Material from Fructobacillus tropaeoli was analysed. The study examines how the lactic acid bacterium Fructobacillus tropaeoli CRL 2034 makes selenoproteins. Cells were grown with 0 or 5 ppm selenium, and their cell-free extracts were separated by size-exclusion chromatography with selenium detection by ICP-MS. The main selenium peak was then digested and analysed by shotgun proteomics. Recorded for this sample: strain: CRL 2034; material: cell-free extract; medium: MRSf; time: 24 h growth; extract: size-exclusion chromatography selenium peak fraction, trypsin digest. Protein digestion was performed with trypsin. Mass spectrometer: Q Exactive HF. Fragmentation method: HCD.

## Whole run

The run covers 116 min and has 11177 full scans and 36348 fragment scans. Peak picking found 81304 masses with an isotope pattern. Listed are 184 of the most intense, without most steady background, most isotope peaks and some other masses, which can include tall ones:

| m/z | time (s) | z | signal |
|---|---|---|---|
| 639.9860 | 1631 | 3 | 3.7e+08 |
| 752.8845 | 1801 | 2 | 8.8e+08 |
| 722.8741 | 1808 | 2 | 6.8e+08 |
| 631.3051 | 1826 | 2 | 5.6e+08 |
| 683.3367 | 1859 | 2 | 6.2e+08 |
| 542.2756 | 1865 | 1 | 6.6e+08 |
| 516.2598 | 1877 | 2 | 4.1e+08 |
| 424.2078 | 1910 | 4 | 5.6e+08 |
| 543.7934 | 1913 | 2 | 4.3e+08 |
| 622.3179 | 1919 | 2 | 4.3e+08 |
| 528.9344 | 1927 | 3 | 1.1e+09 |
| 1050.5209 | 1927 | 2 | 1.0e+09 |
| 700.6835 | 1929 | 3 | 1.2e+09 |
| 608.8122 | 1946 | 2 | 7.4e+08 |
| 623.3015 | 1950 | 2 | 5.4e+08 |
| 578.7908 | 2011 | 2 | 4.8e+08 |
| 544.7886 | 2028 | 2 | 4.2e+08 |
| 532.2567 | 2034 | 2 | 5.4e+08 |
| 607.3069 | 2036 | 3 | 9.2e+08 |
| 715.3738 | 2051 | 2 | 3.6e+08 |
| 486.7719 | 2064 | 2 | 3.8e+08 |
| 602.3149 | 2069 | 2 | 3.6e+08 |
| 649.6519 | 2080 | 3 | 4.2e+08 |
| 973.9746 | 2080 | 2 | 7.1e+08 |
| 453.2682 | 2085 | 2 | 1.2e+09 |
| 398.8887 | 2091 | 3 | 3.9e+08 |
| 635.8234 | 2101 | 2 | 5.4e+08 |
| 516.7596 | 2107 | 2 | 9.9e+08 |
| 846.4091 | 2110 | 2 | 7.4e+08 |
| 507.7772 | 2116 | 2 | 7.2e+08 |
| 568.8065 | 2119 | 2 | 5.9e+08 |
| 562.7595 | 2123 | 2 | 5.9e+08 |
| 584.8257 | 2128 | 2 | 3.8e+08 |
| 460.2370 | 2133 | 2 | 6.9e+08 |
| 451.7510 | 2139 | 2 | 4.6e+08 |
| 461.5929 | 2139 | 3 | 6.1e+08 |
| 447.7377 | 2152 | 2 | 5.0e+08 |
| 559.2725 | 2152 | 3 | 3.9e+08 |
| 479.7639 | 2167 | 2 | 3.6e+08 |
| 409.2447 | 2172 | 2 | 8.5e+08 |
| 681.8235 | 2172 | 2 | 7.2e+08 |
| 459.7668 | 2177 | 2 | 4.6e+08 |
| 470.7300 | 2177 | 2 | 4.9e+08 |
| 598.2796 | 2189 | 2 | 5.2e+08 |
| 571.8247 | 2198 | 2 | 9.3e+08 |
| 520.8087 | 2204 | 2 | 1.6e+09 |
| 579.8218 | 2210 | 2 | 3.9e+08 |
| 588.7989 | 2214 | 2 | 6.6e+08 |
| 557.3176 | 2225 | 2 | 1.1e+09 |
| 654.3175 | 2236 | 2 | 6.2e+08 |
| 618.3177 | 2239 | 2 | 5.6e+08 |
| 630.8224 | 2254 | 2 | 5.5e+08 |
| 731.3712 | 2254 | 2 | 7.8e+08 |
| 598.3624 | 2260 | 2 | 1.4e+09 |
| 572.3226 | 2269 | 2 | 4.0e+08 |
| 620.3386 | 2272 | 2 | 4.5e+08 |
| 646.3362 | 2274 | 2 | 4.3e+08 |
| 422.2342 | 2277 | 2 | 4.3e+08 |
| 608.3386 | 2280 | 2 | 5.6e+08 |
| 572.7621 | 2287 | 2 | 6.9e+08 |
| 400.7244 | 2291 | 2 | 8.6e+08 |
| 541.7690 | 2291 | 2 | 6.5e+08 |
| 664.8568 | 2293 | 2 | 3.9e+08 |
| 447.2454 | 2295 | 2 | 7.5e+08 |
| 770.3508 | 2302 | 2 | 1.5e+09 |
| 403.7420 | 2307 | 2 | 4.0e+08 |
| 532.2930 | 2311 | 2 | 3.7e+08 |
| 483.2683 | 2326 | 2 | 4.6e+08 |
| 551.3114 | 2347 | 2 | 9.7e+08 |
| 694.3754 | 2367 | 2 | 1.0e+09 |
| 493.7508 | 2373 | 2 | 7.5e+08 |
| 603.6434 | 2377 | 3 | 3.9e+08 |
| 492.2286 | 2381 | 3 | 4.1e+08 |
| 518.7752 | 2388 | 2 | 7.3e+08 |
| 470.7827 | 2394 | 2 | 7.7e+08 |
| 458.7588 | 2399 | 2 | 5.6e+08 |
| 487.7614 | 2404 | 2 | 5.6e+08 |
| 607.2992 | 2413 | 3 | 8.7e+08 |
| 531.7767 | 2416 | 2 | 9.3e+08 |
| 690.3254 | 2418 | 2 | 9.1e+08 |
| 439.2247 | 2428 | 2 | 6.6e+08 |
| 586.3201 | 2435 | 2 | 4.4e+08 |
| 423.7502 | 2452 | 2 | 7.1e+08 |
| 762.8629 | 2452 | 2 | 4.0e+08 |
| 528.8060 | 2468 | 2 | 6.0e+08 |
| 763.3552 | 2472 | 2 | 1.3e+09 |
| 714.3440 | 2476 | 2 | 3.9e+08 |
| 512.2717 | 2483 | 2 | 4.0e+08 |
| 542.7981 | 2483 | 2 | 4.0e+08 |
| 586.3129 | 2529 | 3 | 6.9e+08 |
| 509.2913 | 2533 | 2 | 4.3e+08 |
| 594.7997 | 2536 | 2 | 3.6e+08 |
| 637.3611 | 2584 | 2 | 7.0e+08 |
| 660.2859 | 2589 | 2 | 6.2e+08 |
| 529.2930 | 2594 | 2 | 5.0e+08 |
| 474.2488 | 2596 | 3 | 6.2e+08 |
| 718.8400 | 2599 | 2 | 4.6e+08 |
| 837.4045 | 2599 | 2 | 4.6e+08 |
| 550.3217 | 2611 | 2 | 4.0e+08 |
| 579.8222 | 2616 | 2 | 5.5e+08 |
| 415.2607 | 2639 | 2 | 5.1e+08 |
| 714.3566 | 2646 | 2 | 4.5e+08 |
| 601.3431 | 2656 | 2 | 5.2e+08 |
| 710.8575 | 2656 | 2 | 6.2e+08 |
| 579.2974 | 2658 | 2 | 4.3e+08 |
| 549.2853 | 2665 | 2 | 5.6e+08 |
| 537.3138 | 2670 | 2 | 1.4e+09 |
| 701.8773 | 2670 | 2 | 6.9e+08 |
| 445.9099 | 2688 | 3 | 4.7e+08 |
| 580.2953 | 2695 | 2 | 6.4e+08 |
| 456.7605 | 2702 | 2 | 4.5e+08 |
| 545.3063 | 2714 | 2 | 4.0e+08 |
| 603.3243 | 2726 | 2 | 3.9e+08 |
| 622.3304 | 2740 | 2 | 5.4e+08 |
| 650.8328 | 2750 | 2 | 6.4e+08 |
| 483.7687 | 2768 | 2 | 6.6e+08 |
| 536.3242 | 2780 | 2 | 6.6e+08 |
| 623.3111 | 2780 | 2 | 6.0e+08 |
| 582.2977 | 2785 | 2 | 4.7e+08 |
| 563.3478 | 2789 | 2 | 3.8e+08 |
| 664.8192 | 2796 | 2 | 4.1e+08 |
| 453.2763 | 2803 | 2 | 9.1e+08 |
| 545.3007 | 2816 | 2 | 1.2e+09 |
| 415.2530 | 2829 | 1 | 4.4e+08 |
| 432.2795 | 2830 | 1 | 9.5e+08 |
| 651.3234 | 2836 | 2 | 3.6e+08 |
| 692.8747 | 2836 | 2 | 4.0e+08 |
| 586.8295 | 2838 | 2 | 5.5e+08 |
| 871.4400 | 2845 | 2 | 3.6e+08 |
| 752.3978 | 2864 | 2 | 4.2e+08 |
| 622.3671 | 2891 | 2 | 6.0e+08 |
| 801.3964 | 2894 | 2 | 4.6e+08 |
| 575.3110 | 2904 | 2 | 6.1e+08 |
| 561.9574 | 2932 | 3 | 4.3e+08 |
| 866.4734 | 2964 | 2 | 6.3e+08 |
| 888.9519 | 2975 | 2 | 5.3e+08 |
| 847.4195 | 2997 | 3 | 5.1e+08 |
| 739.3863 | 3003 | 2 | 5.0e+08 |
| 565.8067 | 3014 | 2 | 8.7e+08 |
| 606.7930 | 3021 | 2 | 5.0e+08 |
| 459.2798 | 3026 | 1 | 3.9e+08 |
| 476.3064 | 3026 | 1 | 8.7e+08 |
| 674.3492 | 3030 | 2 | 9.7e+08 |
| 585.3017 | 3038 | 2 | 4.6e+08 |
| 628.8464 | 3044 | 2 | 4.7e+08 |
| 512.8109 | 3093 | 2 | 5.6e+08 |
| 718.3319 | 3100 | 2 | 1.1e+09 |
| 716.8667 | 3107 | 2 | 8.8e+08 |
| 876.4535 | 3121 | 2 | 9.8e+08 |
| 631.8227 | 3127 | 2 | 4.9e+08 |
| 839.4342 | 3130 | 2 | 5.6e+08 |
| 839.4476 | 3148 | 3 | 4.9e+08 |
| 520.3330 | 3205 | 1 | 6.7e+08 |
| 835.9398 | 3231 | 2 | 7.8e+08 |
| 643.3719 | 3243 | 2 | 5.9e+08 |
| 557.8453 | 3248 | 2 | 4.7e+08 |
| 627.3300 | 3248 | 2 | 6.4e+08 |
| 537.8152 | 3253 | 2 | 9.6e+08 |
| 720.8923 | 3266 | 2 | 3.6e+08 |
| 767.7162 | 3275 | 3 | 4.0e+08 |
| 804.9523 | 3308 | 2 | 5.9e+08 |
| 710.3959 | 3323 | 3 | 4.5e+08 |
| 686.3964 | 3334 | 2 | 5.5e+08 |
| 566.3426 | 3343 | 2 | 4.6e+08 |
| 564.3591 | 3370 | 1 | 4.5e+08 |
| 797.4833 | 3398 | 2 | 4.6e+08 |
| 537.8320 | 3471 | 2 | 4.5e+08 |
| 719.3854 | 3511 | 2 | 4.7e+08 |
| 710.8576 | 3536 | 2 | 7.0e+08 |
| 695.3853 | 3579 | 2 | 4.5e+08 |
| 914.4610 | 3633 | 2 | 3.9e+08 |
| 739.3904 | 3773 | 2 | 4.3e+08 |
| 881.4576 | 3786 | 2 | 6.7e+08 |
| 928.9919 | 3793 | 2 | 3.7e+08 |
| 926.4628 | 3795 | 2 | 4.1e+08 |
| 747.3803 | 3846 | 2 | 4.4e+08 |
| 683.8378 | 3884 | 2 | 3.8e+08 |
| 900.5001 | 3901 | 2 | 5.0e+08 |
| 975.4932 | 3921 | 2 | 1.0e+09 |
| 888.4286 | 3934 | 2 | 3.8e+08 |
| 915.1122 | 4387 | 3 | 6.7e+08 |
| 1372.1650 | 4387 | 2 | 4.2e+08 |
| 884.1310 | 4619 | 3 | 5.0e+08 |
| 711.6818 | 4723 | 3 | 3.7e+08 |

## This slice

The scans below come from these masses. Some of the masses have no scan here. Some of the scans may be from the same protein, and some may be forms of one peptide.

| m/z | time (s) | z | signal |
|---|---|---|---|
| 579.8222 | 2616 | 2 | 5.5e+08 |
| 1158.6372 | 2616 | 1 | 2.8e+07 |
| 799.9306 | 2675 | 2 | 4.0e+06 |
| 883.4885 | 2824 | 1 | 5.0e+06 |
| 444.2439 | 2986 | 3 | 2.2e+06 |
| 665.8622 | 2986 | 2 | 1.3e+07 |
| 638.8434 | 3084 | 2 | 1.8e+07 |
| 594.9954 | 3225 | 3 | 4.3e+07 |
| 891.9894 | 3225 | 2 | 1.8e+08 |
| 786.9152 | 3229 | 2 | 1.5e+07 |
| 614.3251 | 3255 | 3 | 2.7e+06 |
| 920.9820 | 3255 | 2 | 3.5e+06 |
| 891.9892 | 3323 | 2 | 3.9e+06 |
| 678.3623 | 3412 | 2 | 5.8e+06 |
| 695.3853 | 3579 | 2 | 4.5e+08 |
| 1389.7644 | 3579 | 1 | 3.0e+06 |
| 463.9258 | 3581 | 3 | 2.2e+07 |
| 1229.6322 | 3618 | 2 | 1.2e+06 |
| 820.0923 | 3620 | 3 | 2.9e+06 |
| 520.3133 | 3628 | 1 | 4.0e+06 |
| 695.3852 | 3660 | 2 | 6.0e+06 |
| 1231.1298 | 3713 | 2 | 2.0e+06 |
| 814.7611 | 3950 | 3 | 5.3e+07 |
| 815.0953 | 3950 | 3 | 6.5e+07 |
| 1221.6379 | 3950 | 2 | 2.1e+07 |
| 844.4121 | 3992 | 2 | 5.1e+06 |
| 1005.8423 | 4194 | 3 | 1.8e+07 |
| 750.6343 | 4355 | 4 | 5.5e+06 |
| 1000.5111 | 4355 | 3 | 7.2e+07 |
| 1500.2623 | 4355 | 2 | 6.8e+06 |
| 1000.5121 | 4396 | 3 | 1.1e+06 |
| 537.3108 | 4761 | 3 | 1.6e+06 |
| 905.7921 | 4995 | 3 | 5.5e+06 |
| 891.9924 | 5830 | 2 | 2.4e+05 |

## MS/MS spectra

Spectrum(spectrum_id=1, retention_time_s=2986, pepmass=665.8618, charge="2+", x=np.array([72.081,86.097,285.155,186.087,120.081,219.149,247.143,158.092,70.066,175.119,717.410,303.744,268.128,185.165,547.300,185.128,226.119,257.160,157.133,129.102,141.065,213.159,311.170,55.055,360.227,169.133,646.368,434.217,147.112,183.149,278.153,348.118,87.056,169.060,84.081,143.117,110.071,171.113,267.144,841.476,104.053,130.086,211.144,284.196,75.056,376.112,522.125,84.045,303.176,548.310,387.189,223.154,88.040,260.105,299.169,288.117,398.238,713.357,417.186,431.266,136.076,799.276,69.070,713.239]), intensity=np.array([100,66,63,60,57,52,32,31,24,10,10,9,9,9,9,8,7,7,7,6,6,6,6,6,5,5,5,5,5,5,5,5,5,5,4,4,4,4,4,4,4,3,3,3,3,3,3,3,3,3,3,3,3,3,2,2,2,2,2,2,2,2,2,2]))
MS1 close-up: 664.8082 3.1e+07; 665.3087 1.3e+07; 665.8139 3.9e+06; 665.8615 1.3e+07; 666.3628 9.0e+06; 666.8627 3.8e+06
Proposed sequence: NAVITDAVLMQR
Confidence: 99%
Next best: nothing close
Protein: Large ribosomal subunit protein uL4 (rplD, A0A3F3H028)
Ion assignments: Imm-V 72.081; Imm-Q-NH3 84.045; Imm-L/I 86.097; a1 87.056; Imm-D 88.040; Imm-M 104.053; AV-CO internal 143.117; a2 158.092; b2-NH3 169.060; AV internal 171.113; y1 175.119; VI-CO internal 185.165; b2 186.087; VI internal 213.159; a3 257.160; MQ internal 260.105; b3-H2O 267.144; b3-NH3 268.128; AVI internal 284.196; b3 285.155; TDA internal 288.117; y2 303.176; TDAV internal 387.189; b4 398.238; y3-NH3 417.186; y3 434.217; y4 547.300; y5 646.368; y6 717.410

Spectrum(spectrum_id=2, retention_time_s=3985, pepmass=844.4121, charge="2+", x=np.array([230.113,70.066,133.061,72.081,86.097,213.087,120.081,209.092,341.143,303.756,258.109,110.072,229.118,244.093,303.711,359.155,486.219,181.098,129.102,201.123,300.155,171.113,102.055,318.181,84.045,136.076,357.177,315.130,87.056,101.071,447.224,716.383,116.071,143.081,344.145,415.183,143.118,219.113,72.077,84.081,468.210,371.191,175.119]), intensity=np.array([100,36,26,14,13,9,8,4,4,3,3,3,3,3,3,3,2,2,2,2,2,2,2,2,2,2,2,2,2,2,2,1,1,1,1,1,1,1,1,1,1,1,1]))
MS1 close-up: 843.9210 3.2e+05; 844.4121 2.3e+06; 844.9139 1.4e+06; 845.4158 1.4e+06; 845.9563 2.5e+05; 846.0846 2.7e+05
Proposed sequence: AADLDLNEAVFAVEPN
Confidence: 85%
Next best: other, 15%
Protein: Large ribosomal subunit protein uL4 (rplD, A0A3F3H028)
Ion assignments: Imm-P 70.066; Imm-V 72.081; Imm-E-H2O 84.045; Imm-L/I 86.097; Imm-N 87.056; Imm-E 102.055; Imm-F 120.081; y1 133.061; b2 143.081; AV-CO internal 143.118; AV internal 171.113; DL-CO internal 201.123; y2-NH3 213.087; FA internal 219.113; DL internal 229.118; y2 230.113; NE internal 244.093; b3 258.109; ADL internal 300.155; NEA internal 315.130; AVF internal 318.181; y3-H2O 341.143; DLD internal 344.145; LNE internal 357.177; y3 359.155; b4 371.191; ADLD internal 415.183; EAVF internal 447.224; b5-H2O 468.210; b5 486.219

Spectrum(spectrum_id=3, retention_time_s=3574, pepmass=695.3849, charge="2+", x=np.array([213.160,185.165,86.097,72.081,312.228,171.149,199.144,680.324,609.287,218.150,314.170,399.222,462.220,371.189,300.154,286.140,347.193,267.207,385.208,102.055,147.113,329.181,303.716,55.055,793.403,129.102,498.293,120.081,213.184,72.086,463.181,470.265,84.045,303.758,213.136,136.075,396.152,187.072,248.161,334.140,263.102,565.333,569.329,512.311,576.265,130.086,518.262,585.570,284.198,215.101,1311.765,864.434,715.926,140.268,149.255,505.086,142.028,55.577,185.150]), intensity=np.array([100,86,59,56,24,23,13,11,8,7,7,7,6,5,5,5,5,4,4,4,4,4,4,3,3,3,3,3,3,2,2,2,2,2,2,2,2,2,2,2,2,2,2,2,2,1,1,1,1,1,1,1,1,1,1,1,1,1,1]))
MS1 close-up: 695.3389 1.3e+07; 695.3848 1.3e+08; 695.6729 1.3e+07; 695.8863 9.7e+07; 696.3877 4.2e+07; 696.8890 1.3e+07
Proposed sequence: LVVVDALAFDEAK
Confidence: 99%
Next best: nothing close
Protein: Large ribosomal subunit protein uL4 (rplD, A0A3F3H028)
Ion assignments: Imm-V 72.081; Imm-E-H2O 84.045; Imm-L/I 86.097; Imm-E 102.055; Imm-F 120.081; y1-H2O 129.102; y1-NH3 130.086; y1 147.113; VV-CO internal 171.149; a2 185.165; DA internal 187.072; VV internal 199.144; b2 213.160; VD internal 215.101; y2 218.150; FD internal 263.102; VDA internal 286.140; DAL internal 300.154; b3 312.228; VVD internal 314.170; y3-H2O 329.181; AFD internal 334.140; y3 347.193; DALA internal 371.189; VVDA internal 385.208; VDAL internal 399.222; y4 462.220; AFDE internal 463.181; y5 609.287; y6 680.324; y7 793.403

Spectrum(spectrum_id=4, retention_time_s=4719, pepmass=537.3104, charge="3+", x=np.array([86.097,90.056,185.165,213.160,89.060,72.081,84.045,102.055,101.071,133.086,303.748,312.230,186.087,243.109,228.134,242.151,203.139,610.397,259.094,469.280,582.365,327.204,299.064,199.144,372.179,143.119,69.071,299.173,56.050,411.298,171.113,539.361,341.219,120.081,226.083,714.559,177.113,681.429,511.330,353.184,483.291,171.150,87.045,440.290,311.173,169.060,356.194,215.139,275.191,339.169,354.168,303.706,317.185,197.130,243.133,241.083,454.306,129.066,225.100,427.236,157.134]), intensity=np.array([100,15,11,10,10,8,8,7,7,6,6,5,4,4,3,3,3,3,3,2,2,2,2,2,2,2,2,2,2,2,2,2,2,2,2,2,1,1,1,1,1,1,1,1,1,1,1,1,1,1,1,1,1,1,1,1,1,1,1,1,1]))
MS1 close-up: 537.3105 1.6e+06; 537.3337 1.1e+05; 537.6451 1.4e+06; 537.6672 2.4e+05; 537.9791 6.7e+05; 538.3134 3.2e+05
Proposed sequence: LVVVQAAIEEIQGGLA
Confidence: 99%
Next best: nothing close
Protein: Large ribosomal subunit protein uL4 (rplD, A0A3F3H028)
Ion assignments: Imm-V 72.081; Imm-E-H2O 84.045; Imm-L/I 86.097; y1 90.056; Imm-Q 101.071; Imm-E 102.055; GL-CO internal 143.119; GL internal 171.113; VV-CO internal 171.150; a2 185.165; QG internal 186.087; VV internal 199.144; y2 203.139; b2 213.160; VQ internal 228.134; EE-H2O internal 241.083; y3-H2O 242.151; QGG internal 243.109; EE internal 259.094; y4-H2O 299.173; b3 312.230; y4 317.185; VVQ internal 327.204; IEE-H2O internal 354.168; IQGG internal 356.194; IEE internal 372.179; b4 411.298; b5 539.361; b6 610.397; b7 681.429

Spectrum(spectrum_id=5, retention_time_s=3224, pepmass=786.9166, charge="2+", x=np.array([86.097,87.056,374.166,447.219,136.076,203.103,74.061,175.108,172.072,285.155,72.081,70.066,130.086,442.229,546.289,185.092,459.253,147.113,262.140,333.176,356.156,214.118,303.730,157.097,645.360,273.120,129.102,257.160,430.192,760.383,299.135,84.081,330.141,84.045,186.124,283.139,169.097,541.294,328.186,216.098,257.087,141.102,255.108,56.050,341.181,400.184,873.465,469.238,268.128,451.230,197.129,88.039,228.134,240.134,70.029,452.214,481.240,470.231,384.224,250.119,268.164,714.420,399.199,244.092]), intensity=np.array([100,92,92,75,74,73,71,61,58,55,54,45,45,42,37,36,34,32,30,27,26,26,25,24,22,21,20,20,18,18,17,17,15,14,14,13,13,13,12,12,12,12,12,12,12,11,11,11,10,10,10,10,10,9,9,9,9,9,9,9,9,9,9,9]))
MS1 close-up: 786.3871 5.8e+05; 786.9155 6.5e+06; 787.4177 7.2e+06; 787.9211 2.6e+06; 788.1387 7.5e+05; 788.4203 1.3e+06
Proposed sequence: TTNGINVLDVVNADK
Confidence: 99%
Next best: nothing close
Protein: Large ribosomal subunit protein uL4 (rplD, A0A3F3H028)
Ion assignments: Imm-V 72.081; a1 74.061; Imm-K-NH3 84.081; Imm-L/I 86.097; Imm-N 87.056; Imm-D 88.039; y1-H2O 129.102; y1-NH3 130.086; y1 147.113; NG internal 172.072; a2 175.108; b2-H2O 185.092; NV-CO internal 186.124; b2 203.103; NV internal 214.118; TN internal 216.098; IN internal 228.134; TNG-H2O internal 255.108; y2 262.140; TNG internal 273.120; NGI internal 285.155; b3-H2O 299.135; VLD internal 328.186; y3 333.176; b4-H2O 356.156; b4 374.166; GINV internal 384.224; NGIN internal 399.199; VNAD internal 400.184; y4-NH3 430.192; NVLD internal 442.229; y4 447.219; b5-H2O 469.238; y5 546.289; y6 645.360; y7 760.383; y8 873.465

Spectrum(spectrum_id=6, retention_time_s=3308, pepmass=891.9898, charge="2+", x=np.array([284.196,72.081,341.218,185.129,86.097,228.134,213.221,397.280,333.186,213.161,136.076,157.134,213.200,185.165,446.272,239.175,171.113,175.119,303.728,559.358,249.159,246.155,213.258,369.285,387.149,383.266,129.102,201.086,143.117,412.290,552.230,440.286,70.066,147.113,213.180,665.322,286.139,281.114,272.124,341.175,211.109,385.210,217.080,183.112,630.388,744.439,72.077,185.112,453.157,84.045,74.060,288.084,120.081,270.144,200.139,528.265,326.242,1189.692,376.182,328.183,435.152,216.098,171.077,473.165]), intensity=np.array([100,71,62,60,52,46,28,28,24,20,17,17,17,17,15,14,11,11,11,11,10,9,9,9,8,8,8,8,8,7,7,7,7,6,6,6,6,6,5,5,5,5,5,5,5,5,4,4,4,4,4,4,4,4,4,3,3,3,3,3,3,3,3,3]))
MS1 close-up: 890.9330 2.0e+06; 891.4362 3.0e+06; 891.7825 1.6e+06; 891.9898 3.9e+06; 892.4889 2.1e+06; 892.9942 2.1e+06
Proposed sequence: ALVIVDEGNQNALLSAR
Confidence: 99%
Next best: nothing close
Protein: Large ribosomal subunit protein uL4 (rplD, A0A3F3H028)
Ion assignments: Imm-V 72.081; Imm-E-H2O 84.045; Imm-L/I 86.097; a2 157.134; y1 175.119; b2 185.129; LV-CO internal 185.165; LV internal 213.161; y2 246.155; b3 284.196; LVI internal 326.242; y3 333.186; a4 369.285; b4 397.280; y4 446.272; y5 559.358; y6 630.388; y7 744.439

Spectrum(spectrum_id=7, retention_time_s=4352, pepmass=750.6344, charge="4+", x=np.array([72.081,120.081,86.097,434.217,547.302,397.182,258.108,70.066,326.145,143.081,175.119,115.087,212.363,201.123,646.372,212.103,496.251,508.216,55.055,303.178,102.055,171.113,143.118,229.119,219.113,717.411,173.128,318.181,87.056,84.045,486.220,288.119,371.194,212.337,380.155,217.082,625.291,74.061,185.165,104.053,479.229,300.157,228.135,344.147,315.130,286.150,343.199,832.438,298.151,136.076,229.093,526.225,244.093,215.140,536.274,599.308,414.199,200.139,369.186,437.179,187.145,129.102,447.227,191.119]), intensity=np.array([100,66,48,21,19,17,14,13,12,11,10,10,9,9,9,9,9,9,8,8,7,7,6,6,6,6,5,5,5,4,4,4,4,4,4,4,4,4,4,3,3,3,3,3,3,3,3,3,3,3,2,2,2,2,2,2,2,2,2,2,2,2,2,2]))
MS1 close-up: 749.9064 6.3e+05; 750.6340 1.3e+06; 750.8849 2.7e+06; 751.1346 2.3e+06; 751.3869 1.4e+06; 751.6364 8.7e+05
Compared with scan 2, this peptide measures about 1311.70 Da heavier. Shared peaks include scan 2's b2, b3, b4 and b5.
Proposed sequence: AADLDLNEAVFAVEPNNAVITDAVLMQR
Confidence: 90%
Next best: nothing close
Protein: Large ribosomal subunit protein uL4 (rplD, A0A3F3H028)
Ion assignments: Imm-P 70.066; Imm-V 72.081; Imm-T 74.061; Imm-E-H2O 84.045; Imm-L/I 86.097; Imm-N 87.056; Imm-E 102.055; Imm-M 104.053; a2 115.087; Imm-F 120.081; b2 143.081; AV-CO internal 143.118; AV internal 171.113; y1 175.119; IT-CO internal 187.145; FA-CO internal 191.119; LN-CO internal 200.139; DL-CO internal 201.123; PN internal 212.103; IT internal 215.140; TD internal 217.082; FA internal 219.113; LN internal 228.135; NN internal 229.093; DL internal 229.119; NE internal 244.093; b3 258.108; y2-NH3 286.150; TDA internal 288.119; ADL internal 300.157; y2 303.178; NEA internal 315.130; AVF internal 318.181; PNN internal 326.145; a4 343.199; DLD internal 344.147; b4 371.194; PNNA internal 397.182; NEAV internal 414.199; y3 434.217; EAVF internal 447.227; b5 486.220; PNNAV internal 496.251; y4 547.302; b6 599.308; y5 646.372; y6 717.411; y7 832.438

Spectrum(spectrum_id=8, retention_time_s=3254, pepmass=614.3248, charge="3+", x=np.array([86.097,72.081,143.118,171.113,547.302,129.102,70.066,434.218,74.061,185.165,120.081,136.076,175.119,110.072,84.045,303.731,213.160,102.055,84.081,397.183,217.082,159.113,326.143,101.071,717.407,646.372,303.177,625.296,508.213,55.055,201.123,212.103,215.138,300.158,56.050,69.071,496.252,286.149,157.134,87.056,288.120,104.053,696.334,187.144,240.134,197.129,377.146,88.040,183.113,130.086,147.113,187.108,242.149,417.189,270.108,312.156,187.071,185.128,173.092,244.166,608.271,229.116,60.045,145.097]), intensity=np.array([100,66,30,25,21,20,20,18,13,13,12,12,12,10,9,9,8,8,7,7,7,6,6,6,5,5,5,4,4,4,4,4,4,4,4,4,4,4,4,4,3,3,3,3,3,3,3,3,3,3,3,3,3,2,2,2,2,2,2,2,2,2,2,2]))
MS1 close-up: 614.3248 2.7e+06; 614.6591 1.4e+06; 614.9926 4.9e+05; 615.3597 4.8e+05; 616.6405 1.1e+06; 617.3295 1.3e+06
Against scan 1, the neutral mass is about 510.24 Da heavier. Shared peaks include scan 1's y1, y2, y3, y4, y5 and y6. Moved by the same mass: scan 1's b2 to 696.334 (b7 here).
Proposed sequence: AVEPNNAVITDAVLMQR
Confidence: 99%
Next best: nothing close
Protein: Large ribosomal subunit protein uL4 (rplD, A0A3F3H028)
Ion assignments: Imm-P 70.066; Imm-V 72.081; Imm-T 74.061; Imm-E-H2O 84.045; Imm-L/I 86.097; Imm-N 87.056; Imm-D 88.040; Imm-Q 101.071; Imm-E 102.055; Imm-M 104.053; a2 143.118; b2 171.113; y1 175.119; VI-CO internal 185.165; DA internal 187.071; IT-CO internal 187.144; IT-H2O internal 197.129; VE-CO internal 201.123; PN internal 212.103; VI internal 213.160; IT internal 215.138; TD internal 217.082; VE internal 229.116; TDA-H2O internal 270.108; y2-NH3 286.149; TDA internal 288.120; b3 300.158; y2 303.177; PNN internal 326.143; PNNA internal 397.183; y3-NH3 417.189; y3 434.218; PNNAV internal 496.252; y4 547.302; b6-NH3 608.271; b6 625.296; y5 646.372; b7 696.334; y6 717.407

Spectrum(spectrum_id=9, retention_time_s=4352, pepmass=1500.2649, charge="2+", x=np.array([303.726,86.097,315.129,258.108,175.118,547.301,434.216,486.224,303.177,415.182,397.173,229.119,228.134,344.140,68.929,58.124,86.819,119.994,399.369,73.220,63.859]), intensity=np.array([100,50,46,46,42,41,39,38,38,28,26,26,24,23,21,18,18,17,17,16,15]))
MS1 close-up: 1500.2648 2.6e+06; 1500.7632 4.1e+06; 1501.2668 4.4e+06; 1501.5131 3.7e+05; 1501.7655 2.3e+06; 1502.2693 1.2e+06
The same neutral mass as scan 7, in a different charge state and at about the same time. The peaks in common include scan 7's b3, b5, y1, y2, y3 and y4.
Proposed sequence: AADLDLNEAVFAVEPNNAVITDAVLMQR
Confidence: 60%
Next best: other, 40%
Protein: Large ribosomal subunit protein uL4 (rplD, A0A3F3H028), if the peptide is right
Ion assignments: Imm-L/I 86.097; y1 175.118; LN internal 228.134; DL internal 229.119; b3 258.108; y2 303.177; NEA internal 315.129; ADLD internal 415.182; y3 434.216; b5 486.224; y4 547.301

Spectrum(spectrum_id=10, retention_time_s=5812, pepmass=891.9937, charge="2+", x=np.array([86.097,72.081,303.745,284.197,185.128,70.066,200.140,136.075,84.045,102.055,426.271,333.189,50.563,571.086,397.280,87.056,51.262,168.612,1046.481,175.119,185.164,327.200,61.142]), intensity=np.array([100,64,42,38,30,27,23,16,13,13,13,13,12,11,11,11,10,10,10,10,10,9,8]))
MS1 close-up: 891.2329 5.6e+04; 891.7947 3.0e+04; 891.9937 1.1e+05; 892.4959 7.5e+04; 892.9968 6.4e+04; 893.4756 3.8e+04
Same precursor as scan 6, but 42 min later. The peaks in common include that scan's b2, b3, b4, y1 and y3.
Proposed sequence: ALVIVDEGNQNALLSAR
Confidence: 90%
Next best: nothing close
Protein: Large ribosomal subunit protein uL4 (rplD, A0A3F3H028)
Ion assignments: Imm-V 72.081; Imm-E-H2O 84.045; Imm-L/I 86.097; Imm-N 87.056; Imm-E 102.055; y1 175.119; b2 185.128; b3 284.197; y3 333.189; b4 397.280

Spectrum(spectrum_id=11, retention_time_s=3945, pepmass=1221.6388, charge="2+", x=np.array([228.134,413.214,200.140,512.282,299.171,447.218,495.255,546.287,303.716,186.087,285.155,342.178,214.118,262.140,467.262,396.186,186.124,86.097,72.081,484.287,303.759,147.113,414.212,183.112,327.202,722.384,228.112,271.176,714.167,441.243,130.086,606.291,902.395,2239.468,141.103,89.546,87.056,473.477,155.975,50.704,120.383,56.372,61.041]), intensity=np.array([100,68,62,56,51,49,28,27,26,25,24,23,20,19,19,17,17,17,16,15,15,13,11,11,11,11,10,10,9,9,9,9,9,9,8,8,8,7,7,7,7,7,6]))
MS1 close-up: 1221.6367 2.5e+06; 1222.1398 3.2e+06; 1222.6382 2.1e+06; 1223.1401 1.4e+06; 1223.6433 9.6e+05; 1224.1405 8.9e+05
Relative to scan 5, this peptide measures about 869.44 Da heavier. Shared peaks include scan 5's y1, y2, y4 and y5.
Proposed sequence: NLANVQVMTTNGINVLDVVNADK
Confidence: 90%
Next best: nothing close
Protein: Large ribosomal subunit protein uL4 (rplD, A0A3F3H028)
Ion assignments: Imm-V 72.081; Imm-L/I 86.097; a1 87.056; y1-NH3 130.086; y1 147.113; AN internal 186.087; NV-CO internal 186.124; a2 200.140; NV internal 214.118; b2 228.134; y2 262.140; a3 271.176; ANV internal 285.155; b3 299.171; VQV internal 327.202; NVQ internal 342.178; b4-NH3 396.186; b4 413.214; NVQV internal 441.243; y4 447.218; a5 484.287; b5-NH3 495.255; b5 512.282; y5 546.287; b7-NH3 722.384

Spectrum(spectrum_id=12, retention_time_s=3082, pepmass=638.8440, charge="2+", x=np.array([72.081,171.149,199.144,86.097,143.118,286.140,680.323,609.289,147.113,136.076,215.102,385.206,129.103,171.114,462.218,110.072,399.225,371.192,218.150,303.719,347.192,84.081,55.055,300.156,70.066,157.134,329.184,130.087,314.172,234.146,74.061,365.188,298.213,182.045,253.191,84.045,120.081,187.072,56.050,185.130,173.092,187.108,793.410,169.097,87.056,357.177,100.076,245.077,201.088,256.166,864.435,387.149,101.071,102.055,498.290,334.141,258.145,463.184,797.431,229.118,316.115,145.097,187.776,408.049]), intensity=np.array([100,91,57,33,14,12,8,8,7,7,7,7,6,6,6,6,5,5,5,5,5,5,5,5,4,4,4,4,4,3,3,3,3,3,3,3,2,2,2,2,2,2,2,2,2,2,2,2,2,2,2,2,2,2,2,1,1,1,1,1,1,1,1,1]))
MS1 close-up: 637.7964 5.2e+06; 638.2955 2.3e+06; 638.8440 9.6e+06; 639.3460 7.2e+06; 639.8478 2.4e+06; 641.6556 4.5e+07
Compared with scan 3, the neutral mass is about 113.08 Da lighter. Recurring here: that scan's y1, y2, y3, y4, y5, y6 and y7. Shifted by that mass: that scan's b3 to 199.144 (b2 here).
Proposed sequence: VVVDALAFDEAK
Confidence: 99%
Next best: nothing close
Protein: Large ribosomal subunit protein uL4 (rplD, A0A3F3H028)
Ion assignments: Imm-V 72.081; Imm-E-H2O 84.045; Imm-K-NH3 84.081; Imm-L/I 86.097; Imm-E 102.055; Imm-F 120.081; y1-H2O 129.103; y1-NH3 130.087; y1 147.113; AL-CO internal 157.134; a2 171.149; EA-CO internal 173.092; AL internal 185.130; DA internal 187.072; VD-CO internal 187.108; b2 199.144; EA internal 201.088; VD internal 215.102; y2 218.150; DE internal 245.077; ALA internal 256.166; VDA internal 286.140; b3 298.213; DAL internal 300.156; VVD internal 314.172; DEA internal 316.115; y3-H2O 329.184; AFD internal 334.141; y3 347.192; DALA internal 371.192; VVDA internal 385.206; VDAL internal 399.225; y4 462.218; AFDE internal 463.184; y5 609.289; y6 680.323; y7 793.410

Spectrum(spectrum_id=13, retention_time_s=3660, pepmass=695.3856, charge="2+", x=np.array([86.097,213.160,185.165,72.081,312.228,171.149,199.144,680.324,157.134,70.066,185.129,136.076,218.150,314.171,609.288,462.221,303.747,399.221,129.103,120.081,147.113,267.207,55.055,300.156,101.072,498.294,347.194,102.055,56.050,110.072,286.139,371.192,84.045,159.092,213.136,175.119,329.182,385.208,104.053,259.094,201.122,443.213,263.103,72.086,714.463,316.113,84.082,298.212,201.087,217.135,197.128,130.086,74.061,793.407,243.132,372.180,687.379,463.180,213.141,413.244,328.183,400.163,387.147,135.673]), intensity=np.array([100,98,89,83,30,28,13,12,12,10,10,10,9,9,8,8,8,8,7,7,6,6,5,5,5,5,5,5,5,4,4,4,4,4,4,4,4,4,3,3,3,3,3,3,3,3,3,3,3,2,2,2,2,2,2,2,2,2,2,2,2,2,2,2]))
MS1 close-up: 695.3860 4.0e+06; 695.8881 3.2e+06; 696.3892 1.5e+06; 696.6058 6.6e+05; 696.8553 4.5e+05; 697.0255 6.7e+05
The same precursor as scan 3. The peaks in common include scan 3's b3, y1, y2, y3, y4, y5, y6 and y7.
Proposed sequence: LVVVDALAFDEAK
Confidence: 99%
Next best: nothing close
Protein: Large ribosomal subunit protein uL4 (rplD, A0A3F3H028)
Ion assignments: Imm-V 72.081; Imm-E-H2O 84.045; Imm-K-NH3 84.082; Imm-L/I 86.097; Imm-E 102.055; Imm-F 120.081; y1-H2O 129.103; y1-NH3 130.086; y1 147.113; AL-CO internal 157.134; VV-CO internal 171.149; AL internal 185.129; a2 185.165; VV internal 199.144; EA internal 201.087; y2-NH3 201.122; b2 213.160; y2 218.150; FD internal 263.103; VDA internal 286.139; VVV internal 298.212; DAL internal 300.156; b3 312.228; VVD internal 314.171; DEA internal 316.113; y3-H2O 329.182; y3 347.194; DALA internal 371.192; VVDA internal 385.208; VDAL internal 399.221; y4 462.221; AFDE internal 463.180; y5 609.288; y6 680.324; y7 793.407

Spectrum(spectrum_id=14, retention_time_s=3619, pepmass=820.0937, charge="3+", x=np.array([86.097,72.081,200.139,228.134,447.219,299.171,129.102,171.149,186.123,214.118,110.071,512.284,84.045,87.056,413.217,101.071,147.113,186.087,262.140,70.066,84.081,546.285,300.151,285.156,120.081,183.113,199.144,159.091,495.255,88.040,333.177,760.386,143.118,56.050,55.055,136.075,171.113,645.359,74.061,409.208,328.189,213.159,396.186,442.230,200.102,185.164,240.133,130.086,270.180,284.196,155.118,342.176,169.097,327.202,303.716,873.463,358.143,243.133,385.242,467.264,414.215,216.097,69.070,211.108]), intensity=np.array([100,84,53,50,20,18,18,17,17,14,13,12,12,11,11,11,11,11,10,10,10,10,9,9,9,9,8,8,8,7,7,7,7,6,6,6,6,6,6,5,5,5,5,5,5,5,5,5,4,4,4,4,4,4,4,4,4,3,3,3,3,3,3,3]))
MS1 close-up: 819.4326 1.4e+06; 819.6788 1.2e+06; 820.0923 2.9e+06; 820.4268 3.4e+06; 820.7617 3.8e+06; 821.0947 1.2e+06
Relative to scan 11, this peptide measures about 16.00 Da heavier. Recurring here: that scan's b2, b3, b4, b5, y1, y2, y4 and y5.
Proposed sequence: NLANVQVM(ox)TTNGINVLDVVNADK
Confidence: 99%
Next best: nothing close
Protein: Large ribosomal subunit protein uL4 (rplD, A0A3F3H028)
Ion assignments: Imm-V 72.081; y1^2 74.061; Imm-Q-NH3 84.045; Imm-K-NH3 84.081; Imm-L/I 86.097; a1 87.056; Imm-D 88.040; Imm-Q 101.071; y1-H2O 129.102; y1-NH3 130.086; GI-CO internal 143.118; y1 147.113; GI internal 171.113; VV-CO internal 171.149; VL-CO internal 185.164; AN internal 186.087; NV-CO internal 186.123; VV internal 199.144; a2 200.139; b2-NH3 211.108; VL internal 213.159; NV internal 214.118; TN internal 216.097; b2 228.134; y2 262.140; ANV internal 285.156; b3 299.171; VQV internal 327.202; VLD internal 328.189; y3 333.177; NVQ internal 342.176; b4-NH3 396.186; b4 413.217; NVLD internal 442.230; y4 447.219; b5-NH3 495.255; b5 512.284; y5 546.285; y6 645.359; y7 760.386; y8 873.463

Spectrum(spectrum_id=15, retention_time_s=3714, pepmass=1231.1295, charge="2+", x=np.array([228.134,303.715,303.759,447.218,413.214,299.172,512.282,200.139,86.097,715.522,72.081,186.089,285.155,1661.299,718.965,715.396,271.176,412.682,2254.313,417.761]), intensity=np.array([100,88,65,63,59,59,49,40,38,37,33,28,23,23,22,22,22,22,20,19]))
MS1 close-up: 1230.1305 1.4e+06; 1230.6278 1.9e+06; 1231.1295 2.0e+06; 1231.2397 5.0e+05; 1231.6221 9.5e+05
Proposed sequence: NLANVQVM(ox)TTN(deam)GINVLDVVNADK selected as M+2
Confidence: 40%
Next best: NLANVQVM(ox)TTNGIN(deam)VLDVVNADK selected as M+2, 15%; other, 45%
Protein: Large ribosomal subunit protein uL4 (rplD, A0A3F3H028), if the peptide is right
Ion assignments, assuming the first: Imm-V 72.081; Imm-L/I 86.097; AN internal 186.089; a2 200.139; b2 228.134; a3 271.176; ANV internal 285.155; b3 299.172; b4 413.214; y4 447.218; b5 512.282

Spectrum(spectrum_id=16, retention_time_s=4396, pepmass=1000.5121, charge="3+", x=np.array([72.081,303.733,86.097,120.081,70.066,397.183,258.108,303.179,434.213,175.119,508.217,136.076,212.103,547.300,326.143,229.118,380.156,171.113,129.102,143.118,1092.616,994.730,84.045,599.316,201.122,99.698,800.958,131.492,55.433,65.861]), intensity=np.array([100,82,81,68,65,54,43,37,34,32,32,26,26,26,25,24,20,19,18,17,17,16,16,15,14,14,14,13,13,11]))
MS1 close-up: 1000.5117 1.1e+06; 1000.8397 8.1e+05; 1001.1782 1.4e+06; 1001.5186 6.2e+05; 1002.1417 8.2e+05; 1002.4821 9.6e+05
The same neutral mass as scan 7, in a different charge state. The peaks in common include that scan's b3, y1, y2, y3 and y4.
Proposed sequence: AADLDLNEAVFAVEPNNAVITDAVLMQR
Confidence: 60%
Next best: other, 40%
Protein: Large ribosomal subunit protein uL4 (rplD, A0A3F3H028), if the peptide is right
Ion assignments: Imm-P 70.066; Imm-V 72.081; Imm-E-H2O 84.045; Imm-L/I 86.097; Imm-F 120.081; AV-CO internal 143.118; AV internal 171.113; y1 175.119; DL-CO internal 201.122; PN internal 212.103; DL internal 229.118; b3 258.108; y2 303.179; PNN internal 326.143; PNNA internal 397.183; y3 434.213; y4 547.300

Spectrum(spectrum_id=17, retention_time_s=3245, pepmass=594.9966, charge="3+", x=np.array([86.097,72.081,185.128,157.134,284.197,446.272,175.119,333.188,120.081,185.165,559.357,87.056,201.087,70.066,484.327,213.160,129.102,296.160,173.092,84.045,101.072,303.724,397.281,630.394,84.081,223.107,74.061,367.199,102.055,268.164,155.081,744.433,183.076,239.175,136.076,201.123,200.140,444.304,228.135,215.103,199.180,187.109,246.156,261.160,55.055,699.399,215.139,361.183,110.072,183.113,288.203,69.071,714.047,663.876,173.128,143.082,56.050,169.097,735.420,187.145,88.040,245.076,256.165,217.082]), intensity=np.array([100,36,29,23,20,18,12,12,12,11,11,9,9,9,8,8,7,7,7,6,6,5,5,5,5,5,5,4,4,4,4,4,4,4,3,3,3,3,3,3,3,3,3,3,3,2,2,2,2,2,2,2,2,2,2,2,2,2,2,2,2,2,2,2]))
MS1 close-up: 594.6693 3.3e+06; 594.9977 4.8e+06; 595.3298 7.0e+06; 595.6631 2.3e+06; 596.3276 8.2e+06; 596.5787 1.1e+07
Same neutral mass as scan 6, in a different charge state. Shared peaks include that scan's b4, y1, y2, y3, y4, y5, y6 and y7.
Proposed sequence: ALVIVDEGNQNALLSAR
Confidence: 99%
Next best: nothing close
Protein: Large ribosomal subunit protein uL4 (rplD, A0A3F3H028)
Ion assignments: Imm-V 72.081; Imm-E-H2O 84.045; Imm-L/I 86.097; Imm-N 87.056; Imm-D 88.040; Imm-Q 101.072; Imm-E 102.055; a2 157.134; LS-CO internal 173.128; y1 175.119; LS-H2O internal 183.113; b2 185.128; LV-CO internal 185.165; VD-CO internal 187.109; LS internal 201.123; LV internal 213.160; VD internal 215.103; DE-CO internal 217.082; DE internal 245.076; y2 246.156; b3 284.197; y3 333.188; b4 397.281; y4 446.272; y5 559.357; y6 630.394; y7 744.433

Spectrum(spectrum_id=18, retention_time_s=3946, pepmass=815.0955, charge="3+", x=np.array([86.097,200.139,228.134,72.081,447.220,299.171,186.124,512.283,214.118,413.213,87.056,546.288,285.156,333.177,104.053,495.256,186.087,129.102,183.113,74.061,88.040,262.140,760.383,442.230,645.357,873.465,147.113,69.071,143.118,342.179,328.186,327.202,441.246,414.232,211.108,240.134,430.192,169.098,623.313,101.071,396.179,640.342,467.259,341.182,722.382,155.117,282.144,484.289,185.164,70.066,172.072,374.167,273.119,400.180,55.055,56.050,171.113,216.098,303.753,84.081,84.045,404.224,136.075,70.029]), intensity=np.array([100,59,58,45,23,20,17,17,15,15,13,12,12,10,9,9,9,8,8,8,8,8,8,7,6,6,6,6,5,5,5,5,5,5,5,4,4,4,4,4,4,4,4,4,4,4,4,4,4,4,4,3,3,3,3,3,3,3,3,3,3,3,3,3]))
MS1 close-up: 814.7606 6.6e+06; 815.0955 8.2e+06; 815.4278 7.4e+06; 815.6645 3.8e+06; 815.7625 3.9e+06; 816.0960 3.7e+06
Proposed sequence: NLANVQVMTTNGINVLDVVNADK selected as M+1
Confidence: 95%
Next best: nothing close
Protein: Large ribosomal subunit protein uL4 (rplD, A0A3F3H028)
Ion assignments: Imm-V 72.081; y1^2 74.061; Imm-Q-NH3 84.045; Imm-K-NH3 84.081; Imm-L/I 86.097; a1 87.056; Imm-D 88.040; Imm-Q 101.071; Imm-M 104.053; y1-H2O 129.102; GI-CO internal 143.118; y1 147.113; GI internal 171.113; NG internal 172.072; AN internal 186.087; NV-CO internal 186.124; a2 200.139; b2-NH3 211.108; NV internal 214.118; TN internal 216.098; b2 228.134; y2 262.140; TNG internal 273.119; b3-NH3 282.144; ANV internal 285.156; b3 299.171; VQV internal 327.202; VLD internal 328.186; y3 333.177; NVQ internal 342.179; TTNG internal 374.167; VNAD internal 400.180; b4 413.213; y4-NH3 430.192; NVQV internal 441.246; NVLD internal 442.230; y4 447.220; a5 484.289; b5-NH3 495.256; b5 512.283; y5 546.288; b6-NH3 623.313; b6 640.342; y6 645.357; b7-NH3 722.382; y7 760.383; y8 873.465

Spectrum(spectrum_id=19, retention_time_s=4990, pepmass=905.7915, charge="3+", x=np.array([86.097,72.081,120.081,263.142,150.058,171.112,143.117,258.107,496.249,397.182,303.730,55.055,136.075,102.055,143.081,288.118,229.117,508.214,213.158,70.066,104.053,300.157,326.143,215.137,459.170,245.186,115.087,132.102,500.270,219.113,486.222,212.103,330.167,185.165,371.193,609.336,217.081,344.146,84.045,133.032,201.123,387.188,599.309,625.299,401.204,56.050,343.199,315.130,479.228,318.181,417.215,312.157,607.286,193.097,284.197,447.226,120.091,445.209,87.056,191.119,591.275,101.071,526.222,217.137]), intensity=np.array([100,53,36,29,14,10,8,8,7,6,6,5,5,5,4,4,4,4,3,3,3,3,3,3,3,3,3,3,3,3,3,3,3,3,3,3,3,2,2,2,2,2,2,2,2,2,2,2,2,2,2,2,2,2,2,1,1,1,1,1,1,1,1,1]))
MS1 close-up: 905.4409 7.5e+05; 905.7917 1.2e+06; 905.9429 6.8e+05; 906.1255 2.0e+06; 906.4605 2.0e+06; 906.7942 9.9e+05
Relative to scan 7, the neutral mass is about 284.16 Da lighter. Recurring here: that scan's b2, b3, b4, b5 and b6. Shifted by that mass: that scan's y3 to 150.058 (y1 here), y4 to 263.142 (y2 here).
Proposed sequence: AADLDLNEAVFAVEPNNAVITDAVLM
Confidence: 60%
Next best: other, 40%
Protein: Large ribosomal subunit protein uL4 (rplD, A0A3F3H028), if the peptide is right
Ion assignments: Imm-P 70.066; Imm-V 72.081; Imm-E-H2O 84.045; Imm-L/I 86.097; Imm-N 87.056; Imm-E 102.055; Imm-M 104.053; a2 115.087; Imm-F 120.081; b2 143.081; AV-CO internal 143.117; y1 150.058; AV internal 171.112; VI-CO internal 185.165; FA-CO internal 191.119; DL-CO internal 201.123; PN internal 212.103; VI internal 213.158; IT internal 215.137; TD internal 217.081; FA internal 219.113; DL internal 229.117; b3 258.107; y2 263.142; AVI internal 284.197; TDA internal 288.118; ADL internal 300.157; ITD-H2O internal 312.157; NEA internal 315.130; AVF internal 318.181; ITD internal 330.167; a4 343.199; DLD internal 344.146; b4 371.193; TDAV internal 387.188; PNNA internal 397.182; ITDA internal 401.204; EAVF internal 447.226; b5 486.222; PNNAV internal 496.249; b6 599.309; PNNAVI internal 609.336

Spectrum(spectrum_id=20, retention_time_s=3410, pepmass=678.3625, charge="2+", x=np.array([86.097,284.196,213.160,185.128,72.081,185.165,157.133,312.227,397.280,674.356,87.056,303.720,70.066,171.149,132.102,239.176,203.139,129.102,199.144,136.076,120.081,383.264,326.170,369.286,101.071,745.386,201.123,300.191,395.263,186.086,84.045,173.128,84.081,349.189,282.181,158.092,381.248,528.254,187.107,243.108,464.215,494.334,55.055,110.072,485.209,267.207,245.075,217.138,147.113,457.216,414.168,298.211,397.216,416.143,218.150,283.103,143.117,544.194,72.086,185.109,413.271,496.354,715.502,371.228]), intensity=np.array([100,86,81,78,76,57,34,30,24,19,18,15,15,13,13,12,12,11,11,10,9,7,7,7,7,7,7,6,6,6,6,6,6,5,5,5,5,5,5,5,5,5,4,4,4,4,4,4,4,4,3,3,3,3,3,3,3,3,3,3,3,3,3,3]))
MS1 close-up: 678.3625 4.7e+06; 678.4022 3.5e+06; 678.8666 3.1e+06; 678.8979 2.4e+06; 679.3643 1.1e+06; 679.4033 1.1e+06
Compared with scan 6, the neutral mass is about 427.25 Da lighter. The peaks in common include scan 6's b2, b3 and b4. Shifted by that mass: that scan's y5 to 132.102 (y1 here), y6 to 203.139 (y2 here).
Proposed sequence: ALVIVDEGNQNAL
Confidence: 99%
Next best: nothing close
Protein: Large ribosomal subunit protein uL4 (rplD, A0A3F3H028)
Ion assignments: Imm-V 72.081; Imm-E-H2O 84.045; Imm-L/I 86.097; Imm-N 87.056; Imm-Q 101.071; y1 132.102; a2 157.133; NA-CO internal 158.092; b2 185.128; LV-CO internal 185.165; NA internal 186.086; y2 203.139; LV internal 213.160; NQ internal 243.108; DE internal 245.075; b3 284.196; VIV internal 312.227; a4 369.286; b4 397.280; DEGN internal 416.143; b5 496.354

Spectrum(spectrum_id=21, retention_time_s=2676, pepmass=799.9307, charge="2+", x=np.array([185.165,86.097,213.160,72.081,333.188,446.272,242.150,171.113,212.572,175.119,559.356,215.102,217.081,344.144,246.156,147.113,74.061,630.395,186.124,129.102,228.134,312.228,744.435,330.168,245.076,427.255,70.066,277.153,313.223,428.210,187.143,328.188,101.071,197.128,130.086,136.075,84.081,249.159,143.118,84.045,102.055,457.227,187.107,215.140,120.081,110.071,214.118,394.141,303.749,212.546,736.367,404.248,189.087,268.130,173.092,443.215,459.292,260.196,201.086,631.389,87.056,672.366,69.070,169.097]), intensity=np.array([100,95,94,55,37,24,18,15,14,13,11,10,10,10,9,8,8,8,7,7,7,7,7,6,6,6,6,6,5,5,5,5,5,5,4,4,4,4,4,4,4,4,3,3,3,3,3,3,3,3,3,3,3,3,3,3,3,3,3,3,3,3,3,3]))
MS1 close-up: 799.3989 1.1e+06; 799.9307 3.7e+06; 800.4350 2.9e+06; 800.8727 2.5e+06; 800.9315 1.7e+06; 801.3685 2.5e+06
Against scan 6, the neutral mass is about 184.12 Da lighter. Shared peaks include that scan's y1, y2, y3, y4, y5, y6 and y7. Shifted by that mass: scan 6's b4 to 213.160 (b2 here).
Proposed sequence: VIVDEGNQNALLSAR
Confidence: 99%
Next best: nothing close
Protein: Large ribosomal subunit protein uL4 (rplD, A0A3F3H028)
Ion assignments: Imm-V 72.081; Imm-E-H2O 84.045; Imm-L/I 86.097; Imm-N 87.056; Imm-Q 101.071; Imm-E 102.055; y1 175.119; a2 185.165; VD-CO internal 187.107; b2 213.160; VD internal 215.102; DE-CO internal 217.081; DE internal 245.076; y2 246.156; b3 312.228; IVD internal 328.188; y3 333.188; VDE internal 344.144; b4 427.255; y4 446.272; IVDE internal 457.227; y5 559.356; y6 630.395; y7 744.435

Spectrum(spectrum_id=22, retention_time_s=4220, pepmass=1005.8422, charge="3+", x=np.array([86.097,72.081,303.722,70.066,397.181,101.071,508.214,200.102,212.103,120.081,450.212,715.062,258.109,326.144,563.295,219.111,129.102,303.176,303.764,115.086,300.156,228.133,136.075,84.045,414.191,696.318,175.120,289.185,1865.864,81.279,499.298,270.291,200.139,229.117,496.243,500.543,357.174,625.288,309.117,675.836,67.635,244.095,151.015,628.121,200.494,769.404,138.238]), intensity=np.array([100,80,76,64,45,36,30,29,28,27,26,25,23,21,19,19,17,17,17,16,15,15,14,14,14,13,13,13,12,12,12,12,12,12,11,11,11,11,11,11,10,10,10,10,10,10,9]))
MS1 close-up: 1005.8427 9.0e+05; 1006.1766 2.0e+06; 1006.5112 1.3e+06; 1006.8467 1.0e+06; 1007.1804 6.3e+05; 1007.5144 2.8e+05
Compared with scan 7, this peptide measures about 16.00 Da heavier. The peaks in common include that scan's b3, y1 and y2. Moved by the same mass: that scan's y3 to 450.212, y4 to 563.295.
Proposed sequence: AADLDLNEAVFAVEPNNAVITDAVLM(ox)QR
Confidence: 60%
Next best: other, 40%
Protein: Large ribosomal subunit protein uL4 (rplD, A0A3F3H028), if the peptide is right
Ion assignments: Imm-P 70.066; Imm-V 72.081; Imm-E-H2O 84.045; Imm-L/I 86.097; Imm-Q 101.071; a2 115.086; Imm-F 120.081; y1 175.120; b3 258.109; ADL internal 300.156; y2 303.176; PNN internal 326.144; LNE internal 357.174; PNNA internal 397.181; y3 450.212; y4-CH4SO 499.298; y4 563.295; b7-NH3 696.318

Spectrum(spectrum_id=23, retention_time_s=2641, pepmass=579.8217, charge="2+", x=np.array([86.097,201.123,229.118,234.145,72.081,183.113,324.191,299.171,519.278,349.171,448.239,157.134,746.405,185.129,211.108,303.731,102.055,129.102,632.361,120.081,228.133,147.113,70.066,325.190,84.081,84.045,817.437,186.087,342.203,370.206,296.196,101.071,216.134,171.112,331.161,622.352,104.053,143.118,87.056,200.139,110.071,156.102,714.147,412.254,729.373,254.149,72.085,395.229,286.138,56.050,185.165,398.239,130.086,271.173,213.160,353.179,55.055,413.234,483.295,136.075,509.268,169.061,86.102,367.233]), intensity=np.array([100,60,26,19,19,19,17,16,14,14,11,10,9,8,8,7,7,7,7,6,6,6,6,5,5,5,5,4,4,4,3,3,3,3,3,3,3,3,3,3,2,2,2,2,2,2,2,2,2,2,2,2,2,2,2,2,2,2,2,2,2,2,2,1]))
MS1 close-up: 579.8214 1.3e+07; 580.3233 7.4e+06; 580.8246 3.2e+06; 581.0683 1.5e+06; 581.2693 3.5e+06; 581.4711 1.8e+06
Proposed sequence: EVLANLAVDSK
Confidence: 99%
Next best: nothing close
Protein: Large ribosomal subunit protein uL4 (rplD, A0A3F3H028)
Ion assignments: Imm-V 72.081; Imm-E-H2O 84.045; Imm-K-NH3 84.081; Imm-L/I 86.097; Imm-N 87.056; a1 102.055; y1-H2O 129.102; y1-NH3 130.086; AV-CO internal 143.118; y1 147.113; LA-CO internal 157.134; AV internal 171.112; LA internal 185.129; VL-CO internal 185.165; AN internal 186.087; NL-CO internal 200.139; a2 201.123; b2-H2O 211.108; VL internal 213.160; y2-H2O 216.134; NL internal 228.133; b2 229.118; y2 234.145; AVD internal 286.138; LAN internal 299.171; b3-H2O 324.191; y3-H2O 331.161; b3 342.203; y3 349.171; ANLA internal 370.206; b4-H2O 395.229; VLAN internal 398.239; LANL internal 412.254; y4 448.239; b5-H2O 509.268; y5 519.278; b6-H2O 622.352; y6 632.361; y7-NH3 729.373; y7 746.405; y8 817.437

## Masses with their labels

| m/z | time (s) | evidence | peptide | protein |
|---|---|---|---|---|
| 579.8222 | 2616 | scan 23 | EVLANLAVDSK | rplD |
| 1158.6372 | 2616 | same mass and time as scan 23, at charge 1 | EVLANLAVDSK | rplD |
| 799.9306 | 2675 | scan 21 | VIVDEGNQNALLSAR | rplD |
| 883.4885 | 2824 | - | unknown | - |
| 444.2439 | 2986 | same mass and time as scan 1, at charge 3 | NAVITDAVLMQR | rplD |
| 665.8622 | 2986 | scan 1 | NAVITDAVLMQR | rplD |
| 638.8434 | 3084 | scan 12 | VVVDALAFDEAK | rplD |
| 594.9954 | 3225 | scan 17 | ALVIVDEGNQNALLSAR | rplD |
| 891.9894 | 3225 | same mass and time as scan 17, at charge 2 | ALVIVDEGNQNALLSAR | rplD |
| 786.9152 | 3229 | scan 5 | TTNGINVLDVVNADK | rplD |
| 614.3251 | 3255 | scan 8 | AVEPNNAVITDAVLMQR | rplD |
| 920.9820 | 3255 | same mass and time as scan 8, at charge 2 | AVEPNNAVITDAVLMQR | rplD |
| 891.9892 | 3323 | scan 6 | ALVIVDEGNQNALLSAR | rplD |
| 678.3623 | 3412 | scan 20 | ALVIVDEGNQNAL | rplD |
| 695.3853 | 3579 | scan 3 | LVVVDALAFDEAK | rplD |
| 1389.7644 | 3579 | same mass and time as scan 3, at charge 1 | LVVVDALAFDEAK | rplD |
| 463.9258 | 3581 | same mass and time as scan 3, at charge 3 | LVVVDALAFDEAK | rplD |
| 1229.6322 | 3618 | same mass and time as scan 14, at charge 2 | NLANVQVM(ox)TTNGINVLDVVNADK | rplD |
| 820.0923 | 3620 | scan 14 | NLANVQVM(ox)TTNGINVLDVVNADK | rplD |
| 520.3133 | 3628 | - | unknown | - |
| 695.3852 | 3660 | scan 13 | LVVVDALAFDEAK | rplD |
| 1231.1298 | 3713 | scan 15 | NLANVQVM(ox)TTN(deam)GINVLDVVNADK selected as M+2 (only a guess) | rplD, if the peptide is right |
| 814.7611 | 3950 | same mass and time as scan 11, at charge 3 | NLANVQVMTTNGINVLDVVNADK | rplD |
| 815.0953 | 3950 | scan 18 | NLANVQVMTTNGINVLDVVNADK selected as M+1 | rplD |
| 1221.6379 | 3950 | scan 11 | NLANVQVMTTNGINVLDVVNADK | rplD |
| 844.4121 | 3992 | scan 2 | AADLDLNEAVFAVEPN | rplD |
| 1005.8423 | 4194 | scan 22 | AADLDLNEAVFAVEPNNAVITDAVLM(ox)QR (uncertain) | rplD, if the peptide is right |
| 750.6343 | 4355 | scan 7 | AADLDLNEAVFAVEPNNAVITDAVLMQR | rplD |
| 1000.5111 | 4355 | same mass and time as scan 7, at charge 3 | AADLDLNEAVFAVEPNNAVITDAVLMQR | rplD |
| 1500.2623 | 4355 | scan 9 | AADLDLNEAVFAVEPNNAVITDAVLMQR (uncertain) | rplD, if the peptide is right |
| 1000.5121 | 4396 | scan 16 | AADLDLNEAVFAVEPNNAVITDAVLMQR (uncertain) | rplD, if the peptide is right |
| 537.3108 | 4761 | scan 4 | LVVVQAAIEEIQGGLA | rplD |
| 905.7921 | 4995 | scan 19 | AADLDLNEAVFAVEPNNAVITDAVLM (uncertain) | rplD, if the peptide is right |
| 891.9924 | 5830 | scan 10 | ALVIVDEGNQNALLSAR | rplD |

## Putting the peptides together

- Scans 1, 2, 3, 4, 5, 6, 7, 8, 10, 11, 12, 13, 14, 17, 18, 20, 21 and 23: 13 peptides of Large ribosomal subunit protein uL4 (rplD, A0A3F3H028). These scans cover residues 14-41, 123-135 and 141-207 of its 207 residues. Scans 9, 15, 16, 19 and 22 may belong here too.